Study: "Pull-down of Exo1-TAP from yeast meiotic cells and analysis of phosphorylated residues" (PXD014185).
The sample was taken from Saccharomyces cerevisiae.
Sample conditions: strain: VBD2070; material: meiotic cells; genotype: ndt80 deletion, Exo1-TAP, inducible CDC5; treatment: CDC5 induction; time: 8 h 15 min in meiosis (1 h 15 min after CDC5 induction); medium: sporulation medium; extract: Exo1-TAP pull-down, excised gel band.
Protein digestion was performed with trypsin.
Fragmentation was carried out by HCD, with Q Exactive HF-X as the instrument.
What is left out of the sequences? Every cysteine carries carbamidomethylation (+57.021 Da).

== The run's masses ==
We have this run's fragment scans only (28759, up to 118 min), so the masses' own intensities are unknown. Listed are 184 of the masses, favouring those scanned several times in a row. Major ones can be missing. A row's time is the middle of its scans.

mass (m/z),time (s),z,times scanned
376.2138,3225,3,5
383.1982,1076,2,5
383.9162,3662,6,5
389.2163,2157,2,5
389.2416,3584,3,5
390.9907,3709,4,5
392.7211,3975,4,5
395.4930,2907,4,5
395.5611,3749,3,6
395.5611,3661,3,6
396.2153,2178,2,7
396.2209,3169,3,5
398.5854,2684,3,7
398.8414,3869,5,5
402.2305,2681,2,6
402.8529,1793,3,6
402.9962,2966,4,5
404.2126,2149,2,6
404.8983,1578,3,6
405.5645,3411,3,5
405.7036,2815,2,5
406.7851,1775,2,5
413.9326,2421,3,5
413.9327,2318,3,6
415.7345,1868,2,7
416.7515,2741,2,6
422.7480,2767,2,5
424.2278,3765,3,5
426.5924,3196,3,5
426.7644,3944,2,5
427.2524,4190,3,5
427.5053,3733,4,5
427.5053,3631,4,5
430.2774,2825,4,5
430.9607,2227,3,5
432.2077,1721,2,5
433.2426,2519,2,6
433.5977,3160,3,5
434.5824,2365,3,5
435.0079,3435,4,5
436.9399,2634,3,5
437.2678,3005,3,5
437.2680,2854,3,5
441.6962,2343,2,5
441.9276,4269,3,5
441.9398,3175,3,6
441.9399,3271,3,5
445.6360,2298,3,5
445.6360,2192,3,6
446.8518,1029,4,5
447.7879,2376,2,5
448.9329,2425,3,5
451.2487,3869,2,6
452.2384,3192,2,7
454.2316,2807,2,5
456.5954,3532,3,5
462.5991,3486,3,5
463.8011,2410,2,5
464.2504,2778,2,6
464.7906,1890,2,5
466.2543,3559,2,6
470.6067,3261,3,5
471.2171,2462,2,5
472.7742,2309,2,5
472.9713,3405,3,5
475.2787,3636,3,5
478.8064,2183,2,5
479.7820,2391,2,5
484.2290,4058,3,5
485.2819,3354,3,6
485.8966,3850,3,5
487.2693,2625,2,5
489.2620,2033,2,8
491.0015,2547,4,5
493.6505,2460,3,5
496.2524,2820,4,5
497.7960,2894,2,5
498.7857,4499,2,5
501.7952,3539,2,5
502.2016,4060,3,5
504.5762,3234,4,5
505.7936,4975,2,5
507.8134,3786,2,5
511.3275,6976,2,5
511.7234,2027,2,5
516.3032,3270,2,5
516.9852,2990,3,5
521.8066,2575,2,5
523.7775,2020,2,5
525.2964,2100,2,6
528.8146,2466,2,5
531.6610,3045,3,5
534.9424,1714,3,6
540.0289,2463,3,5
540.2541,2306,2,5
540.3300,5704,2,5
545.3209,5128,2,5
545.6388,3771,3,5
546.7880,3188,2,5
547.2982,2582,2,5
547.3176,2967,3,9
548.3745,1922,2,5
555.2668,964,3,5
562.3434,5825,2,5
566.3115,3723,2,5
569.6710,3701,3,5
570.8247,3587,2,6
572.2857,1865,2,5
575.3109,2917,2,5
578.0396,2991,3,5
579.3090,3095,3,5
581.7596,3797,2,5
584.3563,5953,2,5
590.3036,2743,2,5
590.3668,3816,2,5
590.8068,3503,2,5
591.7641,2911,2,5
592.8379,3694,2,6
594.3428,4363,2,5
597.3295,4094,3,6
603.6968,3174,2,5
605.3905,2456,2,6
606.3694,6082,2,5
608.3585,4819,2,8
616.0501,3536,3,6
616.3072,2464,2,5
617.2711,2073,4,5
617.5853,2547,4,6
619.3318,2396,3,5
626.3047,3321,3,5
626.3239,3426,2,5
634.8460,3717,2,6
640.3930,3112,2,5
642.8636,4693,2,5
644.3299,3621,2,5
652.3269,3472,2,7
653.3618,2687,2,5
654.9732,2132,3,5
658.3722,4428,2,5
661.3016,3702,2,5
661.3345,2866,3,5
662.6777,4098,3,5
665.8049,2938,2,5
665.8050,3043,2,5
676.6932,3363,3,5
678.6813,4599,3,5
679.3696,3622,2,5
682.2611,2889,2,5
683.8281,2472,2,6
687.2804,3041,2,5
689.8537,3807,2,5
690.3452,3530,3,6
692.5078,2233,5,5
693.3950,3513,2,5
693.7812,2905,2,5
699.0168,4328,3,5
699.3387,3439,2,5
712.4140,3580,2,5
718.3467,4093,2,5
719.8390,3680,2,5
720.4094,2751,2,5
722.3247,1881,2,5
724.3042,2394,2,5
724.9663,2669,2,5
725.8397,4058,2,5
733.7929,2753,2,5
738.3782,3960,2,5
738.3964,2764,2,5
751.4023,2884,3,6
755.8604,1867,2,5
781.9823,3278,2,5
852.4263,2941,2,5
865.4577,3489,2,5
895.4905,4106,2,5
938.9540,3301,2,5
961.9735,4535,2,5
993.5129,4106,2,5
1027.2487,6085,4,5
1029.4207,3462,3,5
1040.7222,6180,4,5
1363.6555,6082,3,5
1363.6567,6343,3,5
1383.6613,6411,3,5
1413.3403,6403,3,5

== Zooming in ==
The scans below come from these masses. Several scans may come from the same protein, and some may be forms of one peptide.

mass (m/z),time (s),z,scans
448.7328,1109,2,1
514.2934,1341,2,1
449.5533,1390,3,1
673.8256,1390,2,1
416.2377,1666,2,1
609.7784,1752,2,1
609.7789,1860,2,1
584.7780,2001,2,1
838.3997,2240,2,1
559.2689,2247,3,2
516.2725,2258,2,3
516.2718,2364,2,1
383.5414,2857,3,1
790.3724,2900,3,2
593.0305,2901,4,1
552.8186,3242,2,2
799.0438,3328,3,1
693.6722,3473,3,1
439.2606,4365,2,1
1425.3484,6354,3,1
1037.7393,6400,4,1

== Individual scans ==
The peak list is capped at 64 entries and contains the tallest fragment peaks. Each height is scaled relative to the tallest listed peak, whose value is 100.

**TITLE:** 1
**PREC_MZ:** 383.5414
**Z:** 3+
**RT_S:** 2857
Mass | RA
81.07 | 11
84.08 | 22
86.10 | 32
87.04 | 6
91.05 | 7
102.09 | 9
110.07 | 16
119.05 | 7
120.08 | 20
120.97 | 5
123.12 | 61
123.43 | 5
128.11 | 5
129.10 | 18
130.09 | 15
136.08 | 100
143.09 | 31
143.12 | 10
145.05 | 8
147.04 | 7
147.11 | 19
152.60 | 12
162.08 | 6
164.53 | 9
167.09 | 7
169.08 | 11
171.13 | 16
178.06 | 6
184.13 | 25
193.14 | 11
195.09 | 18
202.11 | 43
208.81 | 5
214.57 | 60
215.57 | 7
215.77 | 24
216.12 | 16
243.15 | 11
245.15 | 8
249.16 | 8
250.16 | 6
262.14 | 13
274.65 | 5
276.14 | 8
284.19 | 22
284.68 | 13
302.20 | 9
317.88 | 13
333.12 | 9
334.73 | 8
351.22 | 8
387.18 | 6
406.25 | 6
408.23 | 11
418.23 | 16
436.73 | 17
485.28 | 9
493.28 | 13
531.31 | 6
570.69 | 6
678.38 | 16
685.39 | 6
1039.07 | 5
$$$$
Assignments: 147.11 = y1 +K; 262.14 = y2 +D; 418.23 = y4 +GV; 531.31 = y5 +L; 678.38 = y6 +F; 408.23 = y7++ +H; 436.73 = y8++ +G; 493.28 = y9++ +L; 129.10 = y1-H2O; 130.09 = y1-NH3; 249.16 = a2; 84.08 = imm. K-NH3; 86.10 = imm. L/I; 110.07 = imm. H; 120.08 = imm. F; 136.08 = imm. Y
Shortlist:
  YLGHFLGVDK, 99%
Source protein: Vacuolar import and degradation protein 22 (VID22, Q05934)

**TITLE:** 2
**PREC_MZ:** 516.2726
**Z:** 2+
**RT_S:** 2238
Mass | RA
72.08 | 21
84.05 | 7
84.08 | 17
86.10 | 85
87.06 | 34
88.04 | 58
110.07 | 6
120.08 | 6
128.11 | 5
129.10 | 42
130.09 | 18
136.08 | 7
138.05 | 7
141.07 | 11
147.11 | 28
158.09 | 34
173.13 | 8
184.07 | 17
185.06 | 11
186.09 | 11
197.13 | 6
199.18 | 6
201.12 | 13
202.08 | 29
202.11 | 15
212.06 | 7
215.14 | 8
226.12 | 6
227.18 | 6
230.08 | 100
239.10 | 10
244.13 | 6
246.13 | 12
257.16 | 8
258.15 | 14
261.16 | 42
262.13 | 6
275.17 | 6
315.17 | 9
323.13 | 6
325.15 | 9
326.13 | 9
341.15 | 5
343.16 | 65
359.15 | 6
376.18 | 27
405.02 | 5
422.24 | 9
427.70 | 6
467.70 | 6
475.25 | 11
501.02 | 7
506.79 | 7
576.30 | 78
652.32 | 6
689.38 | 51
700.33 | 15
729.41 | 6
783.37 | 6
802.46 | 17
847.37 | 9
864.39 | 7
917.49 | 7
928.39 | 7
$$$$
Assignments: 147.11 = y1 +K; 261.16 = y2 +N; 376.18 = y3 +D; 475.25 = y4 +V; 576.30 = y5 +T; 689.38 = y6 +I; 802.46 = y7 +L; 917.49 = y8 +D; 230.08 = b2 +ND; 343.16 = b3 +L; 129.10 = y1-H2O; 130.09 = y1-NH3; 244.13 = y2-NH3; 359.15 = y3-NH3; 212.06 = b2-H2O; 325.15 = b3-H2O; 326.13 = b3-NH3; 87.06 = a1; 202.08 = a2; 315.17 = a3; 173.13 = internal TV-CO; 197.13 = internal IT-H2O; 199.18 = internal LI-CO; 201.12 = internal TV; 215.14 = internal IT; 227.18 = internal LI; 72.08 = imm. V; 84.08 = imm. K-NH3; 86.10 = imm. L/I; 88.04 = imm. D
Shortlist:
  NDLITVDNK, 99%
Source protein: Sporulation-specific protein 22 (SPO22, P40511)

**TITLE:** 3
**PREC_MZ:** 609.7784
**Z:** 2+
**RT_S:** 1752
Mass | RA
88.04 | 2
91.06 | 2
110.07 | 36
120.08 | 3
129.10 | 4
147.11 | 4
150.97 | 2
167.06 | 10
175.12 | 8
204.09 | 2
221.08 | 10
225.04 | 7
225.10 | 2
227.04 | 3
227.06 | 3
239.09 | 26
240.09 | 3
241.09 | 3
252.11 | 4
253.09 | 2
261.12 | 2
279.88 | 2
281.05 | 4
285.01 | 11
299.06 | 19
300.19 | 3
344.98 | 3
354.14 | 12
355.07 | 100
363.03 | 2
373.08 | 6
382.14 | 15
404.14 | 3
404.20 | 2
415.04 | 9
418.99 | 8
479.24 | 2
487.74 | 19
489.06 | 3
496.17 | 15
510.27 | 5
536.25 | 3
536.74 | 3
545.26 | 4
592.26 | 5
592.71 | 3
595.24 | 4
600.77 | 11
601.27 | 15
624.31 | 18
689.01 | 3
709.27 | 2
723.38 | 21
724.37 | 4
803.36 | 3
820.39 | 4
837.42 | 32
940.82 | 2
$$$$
Assignments: 175.12 = y1 +R; 510.27 = y4 +STF; 624.31 = y5 +N; 723.38 = y6 +V; 837.42 = y7 +N; 487.74 = y8++ +H; 545.26 = y9++ +D; 382.14 = b3 +[+42.0106]-SDH; 496.17 = b4 +N; 595.24 = b5 +V; 820.39 = y7-NH3; 536.25 = y9-H2O++; 536.74 = y9-NH3++; 227.06 = b2-H2O; 354.14 = a3; 600.77 = precursor-H2O++; 601.27 = precursor-NH3++; 225.10 = internal DH-CO; 252.11 = internal HN; 253.09 = internal DH; 88.04 = imm. D; 110.07 = imm. H; 120.08 = imm. F
Shortlist:
  [+42.0106]-SDHNVNSTFR, 99%
Source protein: Sporulation-specific protein 22 (SPO22, P40511)

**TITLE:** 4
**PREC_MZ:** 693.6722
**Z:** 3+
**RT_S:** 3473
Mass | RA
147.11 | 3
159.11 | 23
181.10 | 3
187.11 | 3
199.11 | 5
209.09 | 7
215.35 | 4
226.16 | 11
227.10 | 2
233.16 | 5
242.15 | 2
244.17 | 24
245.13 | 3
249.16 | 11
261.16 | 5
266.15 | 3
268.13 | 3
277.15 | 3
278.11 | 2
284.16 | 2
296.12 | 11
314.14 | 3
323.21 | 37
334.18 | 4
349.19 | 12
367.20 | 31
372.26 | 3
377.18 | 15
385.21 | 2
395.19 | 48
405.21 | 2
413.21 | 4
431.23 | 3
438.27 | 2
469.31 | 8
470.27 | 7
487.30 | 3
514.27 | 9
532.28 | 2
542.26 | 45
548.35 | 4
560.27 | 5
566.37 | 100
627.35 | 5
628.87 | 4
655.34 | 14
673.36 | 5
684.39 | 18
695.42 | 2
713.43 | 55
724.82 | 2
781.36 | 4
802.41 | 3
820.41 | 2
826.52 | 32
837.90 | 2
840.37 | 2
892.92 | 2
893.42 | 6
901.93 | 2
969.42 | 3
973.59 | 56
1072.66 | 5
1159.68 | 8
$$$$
Assignments: 147.11 = y1 +K; 840.37 = y7; 969.42 = y8 +E; 724.82 = y12++; 781.36 = y13++ +I; 901.93 = y15++ +QI; 277.15 = b2 +YL; 405.21 = b3 +Q; 837.90 = b14++; 892.92 = y15-H2O++; 893.42 = b15-H2O++; 249.16 = a2
Shortlist:
  YLQIINEHVESFSNEEK, 90%
Source protein: a variant or close relative of Sporulation-specific protein 22 (SPO22, P40511)

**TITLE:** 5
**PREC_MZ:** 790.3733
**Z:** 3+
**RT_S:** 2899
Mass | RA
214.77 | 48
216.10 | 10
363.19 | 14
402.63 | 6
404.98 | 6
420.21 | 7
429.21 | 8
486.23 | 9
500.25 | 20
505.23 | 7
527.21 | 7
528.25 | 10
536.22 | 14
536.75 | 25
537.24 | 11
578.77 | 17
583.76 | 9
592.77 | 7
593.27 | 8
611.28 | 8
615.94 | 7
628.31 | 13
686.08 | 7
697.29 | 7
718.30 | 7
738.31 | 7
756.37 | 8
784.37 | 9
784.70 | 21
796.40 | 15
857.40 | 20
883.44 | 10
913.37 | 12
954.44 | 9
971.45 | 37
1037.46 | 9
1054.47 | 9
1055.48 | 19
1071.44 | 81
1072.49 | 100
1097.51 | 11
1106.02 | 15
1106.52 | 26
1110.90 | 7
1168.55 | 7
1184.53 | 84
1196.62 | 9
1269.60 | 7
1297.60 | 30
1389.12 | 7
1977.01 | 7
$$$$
Assignments: 363.19 = y3 +SEK; 500.25 = y4 +H; 628.31 = y5 +Q; 756.37 = y6 +Q; 857.40 = y7 +T; 429.21 = y7++; 971.45 = y8 +N; 486.23 = y8++; 1072.49 = y9 +T; 536.75 = y9++; 1106.02 = y18++; 1071.44 = b9; 536.22 = b9++; 1184.53 = b10 +L; 592.77 = b10++; 1297.60 = b11 +I; 611.28 = y5-NH3; 420.21 = y7-H2O++; 954.44 = y8-NH3; 1054.47 = y9-H2O; 1055.48 = y9-NH3; 528.25 = y9-NH3++; 1168.55 = y10-NH3; 1097.51 = y18-NH3++; 527.21 = b9-H2O++; 583.76 = b10-H2O++; 784.37 = precursor-H2O+++; 784.70 = precursor-NH3+++; 216.10 = internal TN; 593.27 = b10++ 13C; 1106.52 = y18++ 13C
Shortlist:
  SASEYRFDDLITNTQQHSEK, 99%
Source protein: Sporulation-specific protein 22 (SPO22, P40511)

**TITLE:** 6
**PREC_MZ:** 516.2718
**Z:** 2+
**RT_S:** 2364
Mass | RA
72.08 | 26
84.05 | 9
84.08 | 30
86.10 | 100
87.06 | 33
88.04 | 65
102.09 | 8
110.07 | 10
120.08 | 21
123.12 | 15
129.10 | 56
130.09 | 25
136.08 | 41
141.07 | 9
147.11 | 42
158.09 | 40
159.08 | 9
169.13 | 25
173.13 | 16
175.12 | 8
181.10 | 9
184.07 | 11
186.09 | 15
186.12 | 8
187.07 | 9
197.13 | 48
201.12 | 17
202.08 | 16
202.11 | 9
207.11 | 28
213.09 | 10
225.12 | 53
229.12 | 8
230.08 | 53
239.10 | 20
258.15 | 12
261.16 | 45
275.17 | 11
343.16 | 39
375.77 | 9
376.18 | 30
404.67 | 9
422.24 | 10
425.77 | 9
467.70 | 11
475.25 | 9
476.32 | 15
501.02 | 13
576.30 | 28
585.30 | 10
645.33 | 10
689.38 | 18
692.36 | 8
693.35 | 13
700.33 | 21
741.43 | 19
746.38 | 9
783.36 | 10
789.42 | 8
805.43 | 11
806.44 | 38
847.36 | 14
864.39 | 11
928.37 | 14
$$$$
The same precursor as scan 2, but 2 min later. Shared peaks include scan 2's b2, b3, y1, y2, y3, y4, y5 and y6.
Assignments: 147.11 = y1 +K; 261.16 = y2 +N; 376.18 = y3 +D; 475.25 = y4 +V; 576.30 = y5 +T; 689.38 = y6 +I; 230.08 = b2 +ND; 343.16 = b3 +L; 129.10 = y1-H2O; 130.09 = y1-NH3; 87.06 = a1; 202.08 = a2; 72.08 = imm. V; 84.08 = imm. K-NH3; 86.10 = imm. L/I; 88.04 = imm. D
Shortlist:
  NDLITVDNK, 99%
Source protein: Sporulation-specific protein 22 (SPO22, P40511)

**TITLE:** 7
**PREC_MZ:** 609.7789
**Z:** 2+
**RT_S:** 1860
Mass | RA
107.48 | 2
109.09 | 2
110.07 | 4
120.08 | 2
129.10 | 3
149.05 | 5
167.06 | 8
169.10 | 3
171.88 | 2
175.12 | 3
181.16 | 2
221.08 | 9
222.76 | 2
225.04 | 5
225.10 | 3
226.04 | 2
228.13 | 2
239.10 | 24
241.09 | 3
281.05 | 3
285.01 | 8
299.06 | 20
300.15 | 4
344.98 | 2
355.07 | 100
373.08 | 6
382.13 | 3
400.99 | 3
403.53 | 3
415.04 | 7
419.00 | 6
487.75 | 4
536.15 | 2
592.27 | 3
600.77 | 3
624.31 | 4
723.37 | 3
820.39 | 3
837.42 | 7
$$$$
Same precursor as scan 3, but 2 min later. Shared peaks include scan 3's b3, y1, y5, y6, y7 and y8++.
Assignments: 175.12 = y1 +R; 624.31 = y5; 723.37 = y6 +V; 837.42 = y7 +N; 487.75 = y8++ +H; 382.13 = b3 +[+42.0106]-SDH; 820.39 = y7-NH3; 600.77 = precursor-H2O++; 110.07 = imm. H; 120.08 = imm. F
Shortlist:
  [+42.0106]-SDHNVNSTFR, 90%
Source protein: Sporulation-specific protein 22 (SPO22, P40511)

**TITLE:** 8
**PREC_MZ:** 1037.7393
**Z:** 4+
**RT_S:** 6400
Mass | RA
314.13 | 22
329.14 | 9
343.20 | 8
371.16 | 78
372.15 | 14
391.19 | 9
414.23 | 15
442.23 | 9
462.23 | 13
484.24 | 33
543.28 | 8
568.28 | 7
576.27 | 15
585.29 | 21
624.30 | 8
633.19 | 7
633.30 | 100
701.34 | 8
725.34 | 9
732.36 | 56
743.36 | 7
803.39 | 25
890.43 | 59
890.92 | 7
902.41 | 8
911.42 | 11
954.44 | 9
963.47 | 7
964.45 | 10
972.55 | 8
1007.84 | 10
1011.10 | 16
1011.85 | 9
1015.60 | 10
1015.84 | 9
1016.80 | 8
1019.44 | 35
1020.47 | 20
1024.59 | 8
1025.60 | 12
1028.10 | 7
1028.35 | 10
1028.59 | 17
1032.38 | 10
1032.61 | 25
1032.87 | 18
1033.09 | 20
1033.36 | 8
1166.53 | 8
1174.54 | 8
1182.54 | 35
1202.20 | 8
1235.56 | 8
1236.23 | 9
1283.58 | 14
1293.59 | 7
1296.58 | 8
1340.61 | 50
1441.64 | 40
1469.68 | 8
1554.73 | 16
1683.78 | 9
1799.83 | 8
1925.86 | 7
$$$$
Assignments: no ion series assigned
Shortlist: unidentified

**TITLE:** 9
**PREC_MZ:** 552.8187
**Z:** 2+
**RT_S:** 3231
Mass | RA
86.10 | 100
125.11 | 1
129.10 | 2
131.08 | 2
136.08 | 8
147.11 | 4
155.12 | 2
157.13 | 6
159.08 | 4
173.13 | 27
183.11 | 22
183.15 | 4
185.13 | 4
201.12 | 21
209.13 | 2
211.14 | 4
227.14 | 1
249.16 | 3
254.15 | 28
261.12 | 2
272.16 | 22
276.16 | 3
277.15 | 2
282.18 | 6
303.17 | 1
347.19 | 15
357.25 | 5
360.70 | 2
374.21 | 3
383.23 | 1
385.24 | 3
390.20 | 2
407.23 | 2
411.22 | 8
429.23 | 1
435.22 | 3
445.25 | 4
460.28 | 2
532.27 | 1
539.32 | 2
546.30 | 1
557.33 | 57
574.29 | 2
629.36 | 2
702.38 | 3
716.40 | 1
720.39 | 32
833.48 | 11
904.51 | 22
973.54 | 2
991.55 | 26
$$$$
Assignments: 147.11 = y1 +K; 276.16 = y2 +E; 347.19 = y3 +A; 460.28 = y4 +I; 557.33 = y5 +P; 720.39 = y6 +Y; 360.70 = y6++; 833.48 = y7 +L; 904.51 = y8 +A; 991.55 = y9 +S; 201.12 = b2 +IS; 272.16 = b3 +A; 385.24 = b4 +L; 129.10 = y1-H2O; 539.32 = y5-H2O; 702.38 = y6-H2O; 973.54 = y9-H2O; 183.11 = b2-H2O; 254.15 = b3-H2O; 173.13 = a2; 357.25 = a4; 131.08 = internal SA-CO; 157.13 = internal AL-CO; 159.08 = internal SA; 183.15 = internal PI-CO; 185.13 = internal AL; 211.14 = internal PI; 249.16 = internal LY-CO; 261.12 = internal YP; 277.15 = internal LY; 282.18 = internal PIA; 374.21 = internal LYP; 411.22 = internal PIAE; 435.22 = internal SALY; 445.25 = internal ALYP; 86.10 = imm. L/I; 136.08 = imm. Y
Shortlist:
  ISALYPIAEK, 99%
Source protein: Sporulation-specific protein 22 (SPO22, P40511)

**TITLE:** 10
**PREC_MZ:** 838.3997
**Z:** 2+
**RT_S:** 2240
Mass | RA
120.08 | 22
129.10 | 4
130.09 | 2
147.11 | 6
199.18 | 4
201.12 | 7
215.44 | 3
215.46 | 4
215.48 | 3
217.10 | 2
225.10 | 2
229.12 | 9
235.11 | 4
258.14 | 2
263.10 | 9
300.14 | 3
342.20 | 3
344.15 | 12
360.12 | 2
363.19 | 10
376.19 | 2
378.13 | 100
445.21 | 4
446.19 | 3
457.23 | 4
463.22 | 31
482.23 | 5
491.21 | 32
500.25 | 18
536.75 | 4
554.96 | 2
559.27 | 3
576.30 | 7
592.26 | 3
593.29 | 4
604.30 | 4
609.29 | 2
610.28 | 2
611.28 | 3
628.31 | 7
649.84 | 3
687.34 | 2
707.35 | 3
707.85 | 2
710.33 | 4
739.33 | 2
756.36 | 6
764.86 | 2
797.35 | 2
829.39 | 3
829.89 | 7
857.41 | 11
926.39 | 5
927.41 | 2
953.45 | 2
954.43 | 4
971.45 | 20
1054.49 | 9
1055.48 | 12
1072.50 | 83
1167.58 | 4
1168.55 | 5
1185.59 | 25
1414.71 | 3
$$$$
Compared with scan 5, this peptide measures about 693.31 Da lighter. The peaks in common include that scan's y3, y4, y5, y6, y7, y8, y9 and y9++. Shifted by that mass: scan 5's b9 to 378.13 (b3 here), b10 to 491.21 (b4 here), b11 to 604.30 (b5 here).
Assignments: 147.11 = y1 +K; 363.19 = y3 +SE; 500.25 = y4 +H; 628.31 = y5 +Q; 756.36 = y6 +Q; 857.41 = y7 +T; 971.45 = y8 +N; 1072.50 = y9 +T; 536.75 = y9++; 1185.59 = y10 +I; 593.29 = y10++; 649.84 = y11++ +L; 707.35 = y12++ +D; 764.86 = y13++ +D; 263.10 = b2 +FD; 378.13 = b3 +D; 491.21 = b4 +L; 604.30 = b5 +I; 129.10 = y1-H2O; 130.09 = y1-NH3; 258.14 = y2-H2O; 482.23 = y4-H2O; 611.28 = y5-NH3; 739.33 = y6-NH3; 953.45 = y8-H2O; 954.43 = y8-NH3; 1054.49 = y9-H2O; 1055.48 = y9-NH3; 1167.58 = y10-H2O; 1168.55 = y10-NH3; 360.12 = b3-H2O; 235.11 = a2; 463.22 = a4; 576.30 = a5; 829.39 = precursor-H2O++; 829.89 = precursor-NH3++; 201.12 = internal DL-CO; 225.10 = internal HS; 229.12 = internal DL; 342.20 = internal DLI; 344.15 = internal DDL; 457.23 = internal DDLI; 120.08 = imm. F
Shortlist:
  FDDLITNTQQHSEK, 99%
Source protein: Sporulation-specific protein 22 (SPO22, P40511)

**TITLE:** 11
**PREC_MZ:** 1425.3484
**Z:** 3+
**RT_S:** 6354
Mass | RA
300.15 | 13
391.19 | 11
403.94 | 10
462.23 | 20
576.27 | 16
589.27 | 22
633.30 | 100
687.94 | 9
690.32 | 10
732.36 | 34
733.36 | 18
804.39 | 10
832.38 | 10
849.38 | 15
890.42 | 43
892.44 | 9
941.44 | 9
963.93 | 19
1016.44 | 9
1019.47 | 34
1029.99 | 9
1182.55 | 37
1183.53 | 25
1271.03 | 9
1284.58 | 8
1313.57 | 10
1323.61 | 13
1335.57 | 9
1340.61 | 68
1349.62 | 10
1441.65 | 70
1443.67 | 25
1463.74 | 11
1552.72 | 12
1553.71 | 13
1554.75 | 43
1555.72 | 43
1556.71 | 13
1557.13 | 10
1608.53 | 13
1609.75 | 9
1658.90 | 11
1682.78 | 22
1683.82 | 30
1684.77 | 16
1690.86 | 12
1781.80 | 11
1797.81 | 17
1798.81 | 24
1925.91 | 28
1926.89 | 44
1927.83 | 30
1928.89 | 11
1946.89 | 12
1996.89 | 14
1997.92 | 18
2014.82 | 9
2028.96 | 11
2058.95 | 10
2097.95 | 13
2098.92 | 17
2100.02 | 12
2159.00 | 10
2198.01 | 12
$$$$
Assignments: no ion series assigned
Shortlist: unassigned

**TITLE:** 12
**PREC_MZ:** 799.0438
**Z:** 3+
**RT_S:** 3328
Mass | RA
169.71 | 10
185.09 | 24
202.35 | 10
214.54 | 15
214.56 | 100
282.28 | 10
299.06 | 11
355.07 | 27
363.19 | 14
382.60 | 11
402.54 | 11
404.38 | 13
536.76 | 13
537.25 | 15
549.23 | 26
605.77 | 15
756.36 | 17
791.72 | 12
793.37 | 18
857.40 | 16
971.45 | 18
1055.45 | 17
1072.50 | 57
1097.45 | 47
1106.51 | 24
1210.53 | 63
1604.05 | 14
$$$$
Assignments: 363.19 = y3 +SEK; 756.36 = y6 +QQH; 857.40 = y7 +T; 971.45 = y8 +N; 1072.50 = y9 +T; 536.76 = y9++; 185.09 = b2 +[+26.0157]-SA; 1097.45 = b9; 549.23 = b9++; 1210.53 = b10 +L; 605.77 = b10++; 793.37 = precursor-NH3+++
Shortlist:
  [+26.0157]-SASEYRFDDLITNTQQHSEK, 35%
Source protein: Sporulation-specific protein 22 (SPO22, P40511), if the peptide is right

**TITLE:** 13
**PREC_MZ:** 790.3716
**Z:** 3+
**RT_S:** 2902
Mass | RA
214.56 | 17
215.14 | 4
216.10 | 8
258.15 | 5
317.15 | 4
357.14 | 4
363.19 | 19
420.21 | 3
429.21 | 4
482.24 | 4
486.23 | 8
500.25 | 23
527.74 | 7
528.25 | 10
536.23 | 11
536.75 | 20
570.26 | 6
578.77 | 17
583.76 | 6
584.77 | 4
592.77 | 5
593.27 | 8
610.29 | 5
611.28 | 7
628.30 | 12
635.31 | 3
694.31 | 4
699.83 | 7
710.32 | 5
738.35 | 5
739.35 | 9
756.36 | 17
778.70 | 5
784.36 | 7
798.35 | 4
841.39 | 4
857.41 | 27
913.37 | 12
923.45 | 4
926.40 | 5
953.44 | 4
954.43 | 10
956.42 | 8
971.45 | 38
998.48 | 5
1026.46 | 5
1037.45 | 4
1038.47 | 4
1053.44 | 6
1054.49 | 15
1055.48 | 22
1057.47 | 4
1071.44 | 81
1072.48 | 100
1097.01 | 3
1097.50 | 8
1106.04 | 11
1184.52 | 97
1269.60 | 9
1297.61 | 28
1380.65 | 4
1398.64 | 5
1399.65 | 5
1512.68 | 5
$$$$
The same precursor as scan 5 and at about the same time. The peaks in common include scan 5's y6, y7, y7++, y8, y8++, y9, y9++ and y18++.
Assignments: 363.19 = y3 +SEK; 500.25 = y4 +H; 628.30 = y5 +Q; 756.36 = y6 +Q; 857.41 = y7 +T; 429.21 = y7++; 971.45 = y8 +N; 486.23 = y8++; 1072.48 = y9 +T; 536.75 = y9++; 1106.04 = y18++; 694.31 = b6; 841.39 = b7 +F; 956.42 = b8 +D; 1071.44 = b9 +D; 536.23 = b9++; 1184.52 = b10 +L; 592.77 = b10++; 1297.61 = b11 +I; 1398.64 = b12 +T; 699.83 = b12++; 1512.68 = b13 +N; 258.15 = y2-H2O; 482.24 = y4-H2O; 610.29 = y5-H2O; 611.28 = y5-NH3; 738.35 = y6-H2O; 739.35 = y6-NH3; 420.21 = y7-H2O++; 953.44 = y8-H2O; 954.43 = y8-NH3; 1054.49 = y9-H2O; 1055.48 = y9-NH3; 527.74 = y9-H2O++; 528.25 = y9-NH3++; 584.77 = y10-NH3++; 1097.01 = y18-H2O++; 1097.50 = y18-NH3++; 357.14 = b4-H2O; 1053.44 = b9-H2O; 583.76 = b10-H2O++; 1380.65 = b12-H2O; 1038.47 = b18-H2O++; 784.36 = precursor-H2O+++; 215.14 = internal IT; 216.10 = internal TN; 317.15 = internal TNT; 593.27 = b10++ 13C; 1399.65 = b12 13C
Shortlist:
  SASEYRFDDLITNTQQHSEK, 99%
Source protein: Sporulation-specific protein 22 (SPO22, P40511)

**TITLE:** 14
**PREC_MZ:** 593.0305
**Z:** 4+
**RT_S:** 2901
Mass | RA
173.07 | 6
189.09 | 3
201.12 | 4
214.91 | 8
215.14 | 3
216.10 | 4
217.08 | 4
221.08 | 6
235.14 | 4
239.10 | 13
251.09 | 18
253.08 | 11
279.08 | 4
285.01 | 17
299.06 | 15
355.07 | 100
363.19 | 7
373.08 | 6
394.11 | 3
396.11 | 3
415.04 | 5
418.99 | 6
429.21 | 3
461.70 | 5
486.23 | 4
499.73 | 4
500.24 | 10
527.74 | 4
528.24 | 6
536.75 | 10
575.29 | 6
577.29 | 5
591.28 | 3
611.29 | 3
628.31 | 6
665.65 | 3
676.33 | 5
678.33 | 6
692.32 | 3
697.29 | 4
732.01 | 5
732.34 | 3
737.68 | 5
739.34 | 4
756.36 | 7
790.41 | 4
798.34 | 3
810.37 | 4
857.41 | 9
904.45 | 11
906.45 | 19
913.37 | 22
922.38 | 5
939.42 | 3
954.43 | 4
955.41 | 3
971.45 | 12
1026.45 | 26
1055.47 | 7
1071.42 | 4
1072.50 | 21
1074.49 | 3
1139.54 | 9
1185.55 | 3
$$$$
The same neutral mass as scan 13, in a different charge state and at about the same time. The peaks in common include that scan's y5, y6, y7, y7++, y8, y8++, y9 and y9++.
Assignments: 363.19 = y3 +SEK; 500.24 = y4 +H; 628.31 = y5 +Q; 756.36 = y6 +Q; 857.41 = y7 +T; 429.21 = y7++; 971.45 = y8 +N; 486.23 = y8++; 1072.50 = y9 +T; 536.75 = y9++; 665.65 = y16+++; 737.68 = y18+++ +SE; 1071.42 = b9; 739.34 = y6-NH3; 954.43 = y8-NH3; 1055.47 = y9-NH3; 527.74 = y9-H2O++; 528.24 = y9-NH3++
Shortlist:
  SASEYRFDDLITNTQQHSEK, 99%
Source protein: Sporulation-specific protein 22 (SPO22, P40511)

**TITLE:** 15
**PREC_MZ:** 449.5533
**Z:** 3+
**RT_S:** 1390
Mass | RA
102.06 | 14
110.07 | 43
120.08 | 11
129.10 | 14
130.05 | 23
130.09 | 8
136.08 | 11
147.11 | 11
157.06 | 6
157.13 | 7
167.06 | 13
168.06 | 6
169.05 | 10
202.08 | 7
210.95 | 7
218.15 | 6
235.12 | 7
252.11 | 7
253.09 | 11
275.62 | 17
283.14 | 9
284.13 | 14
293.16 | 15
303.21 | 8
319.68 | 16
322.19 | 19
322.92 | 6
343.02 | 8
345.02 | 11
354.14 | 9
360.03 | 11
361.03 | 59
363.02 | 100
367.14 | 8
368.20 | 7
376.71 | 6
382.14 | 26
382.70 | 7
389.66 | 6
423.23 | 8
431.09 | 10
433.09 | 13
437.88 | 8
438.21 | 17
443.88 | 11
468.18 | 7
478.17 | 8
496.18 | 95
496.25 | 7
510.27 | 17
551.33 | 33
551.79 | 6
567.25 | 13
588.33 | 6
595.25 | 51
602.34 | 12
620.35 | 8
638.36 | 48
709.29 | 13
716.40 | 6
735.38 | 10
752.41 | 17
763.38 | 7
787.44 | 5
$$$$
Relative to scan 7, the neutral mass is about 128.09 Da heavier. The peaks in common include that scan's b3. Shifted by that mass, divided by the ion's charge: scan 7's y1 to 303.21 (y2 here), y5 to 752.41 (y6 here), y8++ to 551.79 (y9++ here).
Assignments: 147.11 = y1 +K; 303.21 = y2 +R; 551.33 = y4 +TF; 638.36 = y5 +S; 319.68 = y5++; 752.41 = y6 +N; 376.71 = y6++; 551.79 = y9++ +HNV; 130.05 = b1 +[+42.0106]-S; 382.14 = b3 +DH; 496.18 = b4 +N; 595.25 = b5 +V; 709.29 = b6 +N; 129.10 = y1-H2O; 130.09 = y1-NH3; 620.35 = y5-H2O; 735.38 = y6-NH3; 368.20 = y6-NH3++; 478.17 = b4-H2O; 389.66 = b7-H2O++; 102.06 = a1; 354.14 = a3; 468.18 = a4; 567.25 = a5; 443.88 = precursor-NH3+++; 202.08 = internal NS; 252.11 = internal HN; 253.09 = internal DH; 367.14 = internal DHN; 110.07 = imm. H; 120.08 = imm. F
Shortlist:
  [+42.0106]-SDHNVNSTFRK, 99%
Source protein: Sporulation-specific protein 22 (SPO22, P40511)

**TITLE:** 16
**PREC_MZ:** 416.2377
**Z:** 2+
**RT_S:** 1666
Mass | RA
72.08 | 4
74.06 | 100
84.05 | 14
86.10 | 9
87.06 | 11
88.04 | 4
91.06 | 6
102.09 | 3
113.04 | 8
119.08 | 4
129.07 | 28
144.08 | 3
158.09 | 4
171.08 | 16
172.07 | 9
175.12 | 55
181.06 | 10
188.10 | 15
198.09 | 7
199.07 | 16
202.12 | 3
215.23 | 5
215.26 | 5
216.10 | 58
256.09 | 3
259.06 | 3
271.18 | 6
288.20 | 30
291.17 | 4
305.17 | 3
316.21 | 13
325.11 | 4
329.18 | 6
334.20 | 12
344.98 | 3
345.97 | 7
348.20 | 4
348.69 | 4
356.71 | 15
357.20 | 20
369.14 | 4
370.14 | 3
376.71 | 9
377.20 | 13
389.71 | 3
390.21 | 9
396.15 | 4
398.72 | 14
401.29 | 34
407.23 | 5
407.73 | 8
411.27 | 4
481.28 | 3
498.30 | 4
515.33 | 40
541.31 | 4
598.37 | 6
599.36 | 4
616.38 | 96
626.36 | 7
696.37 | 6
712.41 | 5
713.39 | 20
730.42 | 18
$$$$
Assignments: 175.12 = y1 +R; 288.20 = y2 +L; 401.29 = y3 +L; 515.33 = y4 +N; 616.38 = y5 +T; 730.42 = y6 +N; 216.10 = b2 +TN; 158.09 = y1-NH3; 271.18 = y2-NH3; 498.30 = y4-NH3; 598.37 = y5-H2O; 712.41 = y6-H2O; 713.39 = y6-NH3; 356.71 = y6-H2O++; 357.20 = y6-NH3++; 198.09 = b2-H2O; 199.07 = b2-NH3; 74.06 = a1; 188.10 = a2; 407.23 = precursor-H2O++; 407.73 = precursor-NH3++; 329.18 = internal TNL; 86.10 = imm. L/I; 87.06 = imm. N
Shortlist:
  TNTNLLR, 99%
Source protein: Sporulation-specific protein 22 (SPO22, P40511)

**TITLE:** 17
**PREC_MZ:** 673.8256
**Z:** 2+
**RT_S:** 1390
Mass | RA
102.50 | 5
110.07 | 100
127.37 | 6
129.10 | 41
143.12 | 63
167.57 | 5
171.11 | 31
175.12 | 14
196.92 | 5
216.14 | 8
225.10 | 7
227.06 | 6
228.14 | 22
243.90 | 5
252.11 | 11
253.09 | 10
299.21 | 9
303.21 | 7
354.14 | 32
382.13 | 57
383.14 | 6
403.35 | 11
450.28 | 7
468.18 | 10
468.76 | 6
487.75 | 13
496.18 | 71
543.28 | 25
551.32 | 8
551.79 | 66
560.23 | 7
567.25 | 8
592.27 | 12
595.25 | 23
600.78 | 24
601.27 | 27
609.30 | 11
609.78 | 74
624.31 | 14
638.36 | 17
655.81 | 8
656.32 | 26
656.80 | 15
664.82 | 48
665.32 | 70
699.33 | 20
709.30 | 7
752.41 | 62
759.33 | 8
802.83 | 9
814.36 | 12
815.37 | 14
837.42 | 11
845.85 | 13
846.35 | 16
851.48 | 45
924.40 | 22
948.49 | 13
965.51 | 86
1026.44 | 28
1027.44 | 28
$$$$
Same neutral mass as scan 15, at another charge and at about the same time. Recurring here: that scan's b4, b5, b6, y2, y4, y5, y6 and y9++.
Assignments: 303.21 = y2 +RK; 450.28 = y3 +F; 551.32 = y4 +T; 638.36 = y5 +S; 752.41 = y6 +N; 851.48 = y7 +V; 965.51 = y8 +N; 551.79 = y9++ +H; 609.30 = y10++ +D; 382.13 = b3 +[+42.0106]-SDH; 496.18 = b4 +N; 595.25 = b5 +V; 709.30 = b6 +N; 600.78 = b10++; 129.10 = y1-H2O; 948.49 = y8-NH3; 543.28 = y9-NH3++; 227.06 = b2-H2O; 1026.44 = b9-H2O; 592.27 = b10-NH3++; 354.14 = a3; 468.18 = a4; 567.25 = a5; 664.82 = precursor-H2O++; 665.32 = precursor-NH3++; 225.10 = internal DH-CO; 252.11 = internal HN; 253.09 = internal DH; 110.07 = imm. H; 601.27 = b10++ 13C; 1027.44 = b9-H2O 13C
Shortlist:
  [+42.0106]-SDHNVNSTFRK, 99%
Source protein: Sporulation-specific protein 22 (SPO22, P40511)

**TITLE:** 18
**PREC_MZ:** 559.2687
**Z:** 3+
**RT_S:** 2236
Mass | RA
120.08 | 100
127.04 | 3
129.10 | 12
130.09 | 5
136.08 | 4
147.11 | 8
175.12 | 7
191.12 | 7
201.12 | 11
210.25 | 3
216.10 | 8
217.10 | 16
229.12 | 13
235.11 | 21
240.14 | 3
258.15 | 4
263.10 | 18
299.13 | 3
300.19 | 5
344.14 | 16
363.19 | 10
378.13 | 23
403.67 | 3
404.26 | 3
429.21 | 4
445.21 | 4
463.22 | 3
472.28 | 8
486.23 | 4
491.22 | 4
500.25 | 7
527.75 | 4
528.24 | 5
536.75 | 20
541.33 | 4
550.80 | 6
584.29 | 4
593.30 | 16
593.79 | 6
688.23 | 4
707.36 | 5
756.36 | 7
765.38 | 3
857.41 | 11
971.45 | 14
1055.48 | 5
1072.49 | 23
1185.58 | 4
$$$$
Same neutral mass as scan 10, in a different charge state and at about the same time. The peaks in common include that scan's y6, y7, y8, y9, y9++, y10, y10++ and y12++.
Assignments: 147.11 = y1 +K; 363.19 = y3 +SE; 500.25 = y4 +H; 756.36 = y6 +QQ; 857.41 = y7 +T; 429.21 = y7++; 971.45 = y8 +N; 486.23 = y8++; 1072.49 = y9 +T; 536.75 = y9++; 1185.58 = y10 +I; 593.30 = y10++; 707.36 = y12++ +DL; 263.10 = b2 +FD; 378.13 = b3 +D; 491.22 = b4 +L; 129.10 = y1-H2O; 130.09 = y1-NH3; 258.15 = y2-H2O; 1055.48 = y9-NH3; 527.75 = y9-H2O++; 528.24 = y9-NH3++; 584.29 = y10-H2O++; 235.11 = a2; 463.22 = a4; 201.12 = internal DL-CO; 216.10 = internal TN; 229.12 = internal DL; 344.14 = internal DDL; 120.08 = imm. F
Shortlist:
  FDDLITNTQQHSEK, 99%
Source protein: Sporulation-specific protein 22 (SPO22, P40511)

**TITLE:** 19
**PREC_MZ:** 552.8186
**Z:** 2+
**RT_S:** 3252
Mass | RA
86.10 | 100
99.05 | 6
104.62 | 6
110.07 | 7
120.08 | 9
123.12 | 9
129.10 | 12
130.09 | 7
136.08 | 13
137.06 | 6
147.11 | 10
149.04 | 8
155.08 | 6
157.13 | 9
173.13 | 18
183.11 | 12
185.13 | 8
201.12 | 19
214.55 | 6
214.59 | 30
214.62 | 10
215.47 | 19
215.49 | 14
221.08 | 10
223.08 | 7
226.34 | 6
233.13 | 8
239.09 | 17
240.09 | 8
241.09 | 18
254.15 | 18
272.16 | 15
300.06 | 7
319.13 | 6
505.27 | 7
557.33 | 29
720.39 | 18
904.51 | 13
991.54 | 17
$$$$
The same precursor as scan 9 and at about the same time. Shared peaks include that scan's b2, b3, y1, y5, y6, y8 and y9.
Assignments: 147.11 = y1 +K; 557.33 = y5; 720.39 = y6 +Y; 904.51 = y8 +AL; 991.54 = y9 +S; 201.12 = b2 +IS; 272.16 = b3 +A; 129.10 = y1-H2O; 130.09 = y1-NH3; 183.11 = b2-H2O; 254.15 = b3-H2O; 173.13 = a2; 157.13 = internal AL-CO; 185.13 = internal AL; 86.10 = imm. L/I; 136.08 = imm. Y
Shortlist:
  ISALYPIAEK, 99%
Source protein: Sporulation-specific protein 22 (SPO22, P40511)

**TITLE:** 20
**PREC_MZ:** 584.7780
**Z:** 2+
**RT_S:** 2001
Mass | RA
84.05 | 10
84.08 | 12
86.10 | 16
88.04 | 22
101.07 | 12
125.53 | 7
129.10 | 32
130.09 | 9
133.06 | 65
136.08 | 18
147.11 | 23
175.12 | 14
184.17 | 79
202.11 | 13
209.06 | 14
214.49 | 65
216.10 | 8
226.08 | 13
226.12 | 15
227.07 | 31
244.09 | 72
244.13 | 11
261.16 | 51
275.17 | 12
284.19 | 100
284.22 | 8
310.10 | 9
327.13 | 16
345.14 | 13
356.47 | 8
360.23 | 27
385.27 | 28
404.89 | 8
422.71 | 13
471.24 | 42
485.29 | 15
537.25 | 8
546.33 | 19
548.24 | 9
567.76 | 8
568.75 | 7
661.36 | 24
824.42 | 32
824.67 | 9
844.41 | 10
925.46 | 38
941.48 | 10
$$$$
Assignments: 147.11 = y1 +K; 261.16 = y2 +N; 360.23 = y3 +V; 546.33 = y5 +SV; 661.36 = y6 +D; 824.42 = y7 +Y; 925.46 = y8 +T; 244.09 = b2 +DQ; 345.14 = b3 +T; 129.10 = y1-H2O; 130.09 = y1-NH3; 244.13 = y2-NH3; 226.08 = b2-H2O; 227.07 = b2-NH3; 327.13 = b3-H2O; 88.04 = a1; 216.10 = a2; 84.05 = imm. Q-NH3; 84.08 = imm. K-NH3; 101.07 = imm. Q; 136.08 = imm. Y
Shortlist:
  DQTYDSVVNK, 99%
Source protein: Importin beta-like protein KAP120 (KAP120, Q02932)

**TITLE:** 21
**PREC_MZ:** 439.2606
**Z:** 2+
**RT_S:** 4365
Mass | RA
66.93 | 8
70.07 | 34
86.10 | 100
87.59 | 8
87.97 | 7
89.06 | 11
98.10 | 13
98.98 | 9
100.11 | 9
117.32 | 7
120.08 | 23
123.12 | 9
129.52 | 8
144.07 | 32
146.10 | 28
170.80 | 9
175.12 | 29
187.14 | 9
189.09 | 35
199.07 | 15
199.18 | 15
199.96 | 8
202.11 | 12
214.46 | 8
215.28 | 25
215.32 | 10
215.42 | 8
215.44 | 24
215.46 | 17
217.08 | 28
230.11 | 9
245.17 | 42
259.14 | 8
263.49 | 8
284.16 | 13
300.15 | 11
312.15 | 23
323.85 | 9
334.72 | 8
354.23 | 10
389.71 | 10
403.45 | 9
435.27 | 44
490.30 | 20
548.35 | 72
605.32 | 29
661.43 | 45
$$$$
Assignments: 175.12 = y1 +R; 435.27 = y3 +FL; 548.35 = y4 +L; 661.43 = y5 +L; 217.08 = b2 +DT; 199.07 = b2-H2O; 312.15 = b3-H2O; 189.09 = a2; 86.10 = imm. L/I; 120.08 = imm. F
Shortlist:
  DTLLFLR, 90%
Source protein: Long-chain-fatty-acid--CoA ligase 2 (FAA2, P39518)

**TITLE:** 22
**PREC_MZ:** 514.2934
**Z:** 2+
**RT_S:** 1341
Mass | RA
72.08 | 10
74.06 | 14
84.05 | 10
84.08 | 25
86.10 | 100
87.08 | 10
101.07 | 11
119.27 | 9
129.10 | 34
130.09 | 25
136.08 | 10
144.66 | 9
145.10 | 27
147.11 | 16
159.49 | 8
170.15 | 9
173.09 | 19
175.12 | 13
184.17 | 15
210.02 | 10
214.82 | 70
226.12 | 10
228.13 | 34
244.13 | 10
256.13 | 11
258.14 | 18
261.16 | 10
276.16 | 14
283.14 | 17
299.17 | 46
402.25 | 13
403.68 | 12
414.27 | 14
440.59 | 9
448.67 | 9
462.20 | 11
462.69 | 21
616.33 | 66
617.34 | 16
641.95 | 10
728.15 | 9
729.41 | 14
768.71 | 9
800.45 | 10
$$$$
Assignments: 147.11 = y1 +K; 276.16 = y2 +E; 616.33 = y5 +PKD; 729.41 = y6 +I; 800.45 = y7 +A; 228.13 = b2 +IN; 299.17 = b3 +A; 129.10 = y1-H2O; 130.09 = y1-NH3; 258.14 = y2-H2O; 244.13 = internal KD; 84.05 = imm. E-H2O; 84.08 = imm. K-NH3; 86.10 = imm. L/I
Shortlist:
  INAIPKDEK, 98%
Source protein: Importin beta-like protein KAP120 (KAP120, Q02932)

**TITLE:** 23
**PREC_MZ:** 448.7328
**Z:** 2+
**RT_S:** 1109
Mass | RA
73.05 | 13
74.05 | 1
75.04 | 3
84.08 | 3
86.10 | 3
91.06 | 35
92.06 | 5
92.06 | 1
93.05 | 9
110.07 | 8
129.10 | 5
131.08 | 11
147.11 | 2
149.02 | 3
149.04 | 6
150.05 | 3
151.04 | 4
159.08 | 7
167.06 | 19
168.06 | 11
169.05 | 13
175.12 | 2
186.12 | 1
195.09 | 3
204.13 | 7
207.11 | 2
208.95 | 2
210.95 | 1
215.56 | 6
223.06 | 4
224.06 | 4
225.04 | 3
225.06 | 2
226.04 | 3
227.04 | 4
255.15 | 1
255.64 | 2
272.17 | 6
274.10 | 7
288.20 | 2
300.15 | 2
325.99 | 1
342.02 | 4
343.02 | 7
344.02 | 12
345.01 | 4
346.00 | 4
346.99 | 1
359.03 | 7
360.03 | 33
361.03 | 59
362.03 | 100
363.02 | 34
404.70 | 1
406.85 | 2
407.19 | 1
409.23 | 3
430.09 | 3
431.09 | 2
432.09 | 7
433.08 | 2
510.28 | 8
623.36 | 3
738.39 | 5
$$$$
Assignments: 175.12 = y1 +R; 272.17 = y2 +P; 409.23 = y3 +H; 510.28 = y4 +T; 255.64 = y4++; 623.36 = y5 +I; 738.39 = y6 +D; 159.08 = b2 +SA; 274.10 = b3 +D; 255.15 = y2-NH3; 131.08 = a2; 86.10 = imm. L/I; 110.07 = imm. H
Shortlist:
  SADITHPR, 90%
Source protein: Vacuolar import and degradation protein 22 (VID22, Q05934)

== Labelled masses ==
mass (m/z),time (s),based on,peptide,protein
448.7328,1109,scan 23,SADITHPR,VID22
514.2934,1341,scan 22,INAIPKDEK,KAP120
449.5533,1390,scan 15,[+42.0106]-SDHNVNSTFRK,SPO22
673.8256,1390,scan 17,[+42.0106]-SDHNVNSTFRK,SPO22
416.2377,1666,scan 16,TNTNLLR,SPO22
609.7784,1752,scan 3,[+42.0106]-SDHNVNSTFR,SPO22
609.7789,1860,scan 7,[+42.0106]-SDHNVNSTFR,SPO22
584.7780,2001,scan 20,DQTYDSVVNK,KAP120
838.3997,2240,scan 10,FDDLITNTQQHSEK,SPO22
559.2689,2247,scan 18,FDDLITNTQQHSEK,SPO22
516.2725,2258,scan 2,NDLITVDNK,SPO22
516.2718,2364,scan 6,NDLITVDNK,SPO22
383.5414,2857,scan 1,YLGHFLGVDK,VID22
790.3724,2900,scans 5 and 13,SASEYRFDDLITNTQQHSEK,SPO22
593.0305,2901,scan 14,SASEYRFDDLITNTQQHSEK,SPO22
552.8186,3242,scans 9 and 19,ISALYPIAEK,SPO22
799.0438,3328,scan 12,[+26.0157]-SASEYRFDDLITNTQQHSEK (only a guess),"SPO22, if the peptide is right"
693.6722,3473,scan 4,YLQIINEHVESFSNEEK,a variant or close relative of SPO22
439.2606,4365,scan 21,DTLLFLR,FAA2
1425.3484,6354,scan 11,unlabelled,-
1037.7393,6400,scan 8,unlabelled,-

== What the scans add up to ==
- Scans 1 and 23: 2 peptides of Vacuolar import and degradation protein 22 (VID22, Q05934). These scans cover residues 71-80 and 403-410 of its 901 residues.
- Scans 2, 3, 4, 5, 6, 7, 9, 10, 13, 14, 15, 16, 17, 18 and 19: 8 peptides of Sporulation-specific protein 22 (SPO22, P40511) or of its close relatives. Scan 12 may belong here too.
- Scans 20 and 22: 2 peptides of Importin beta-like protein KAP120 (KAP120, Q02932). These scans cover residues 82-90 and 872-881 of its 1032 residues.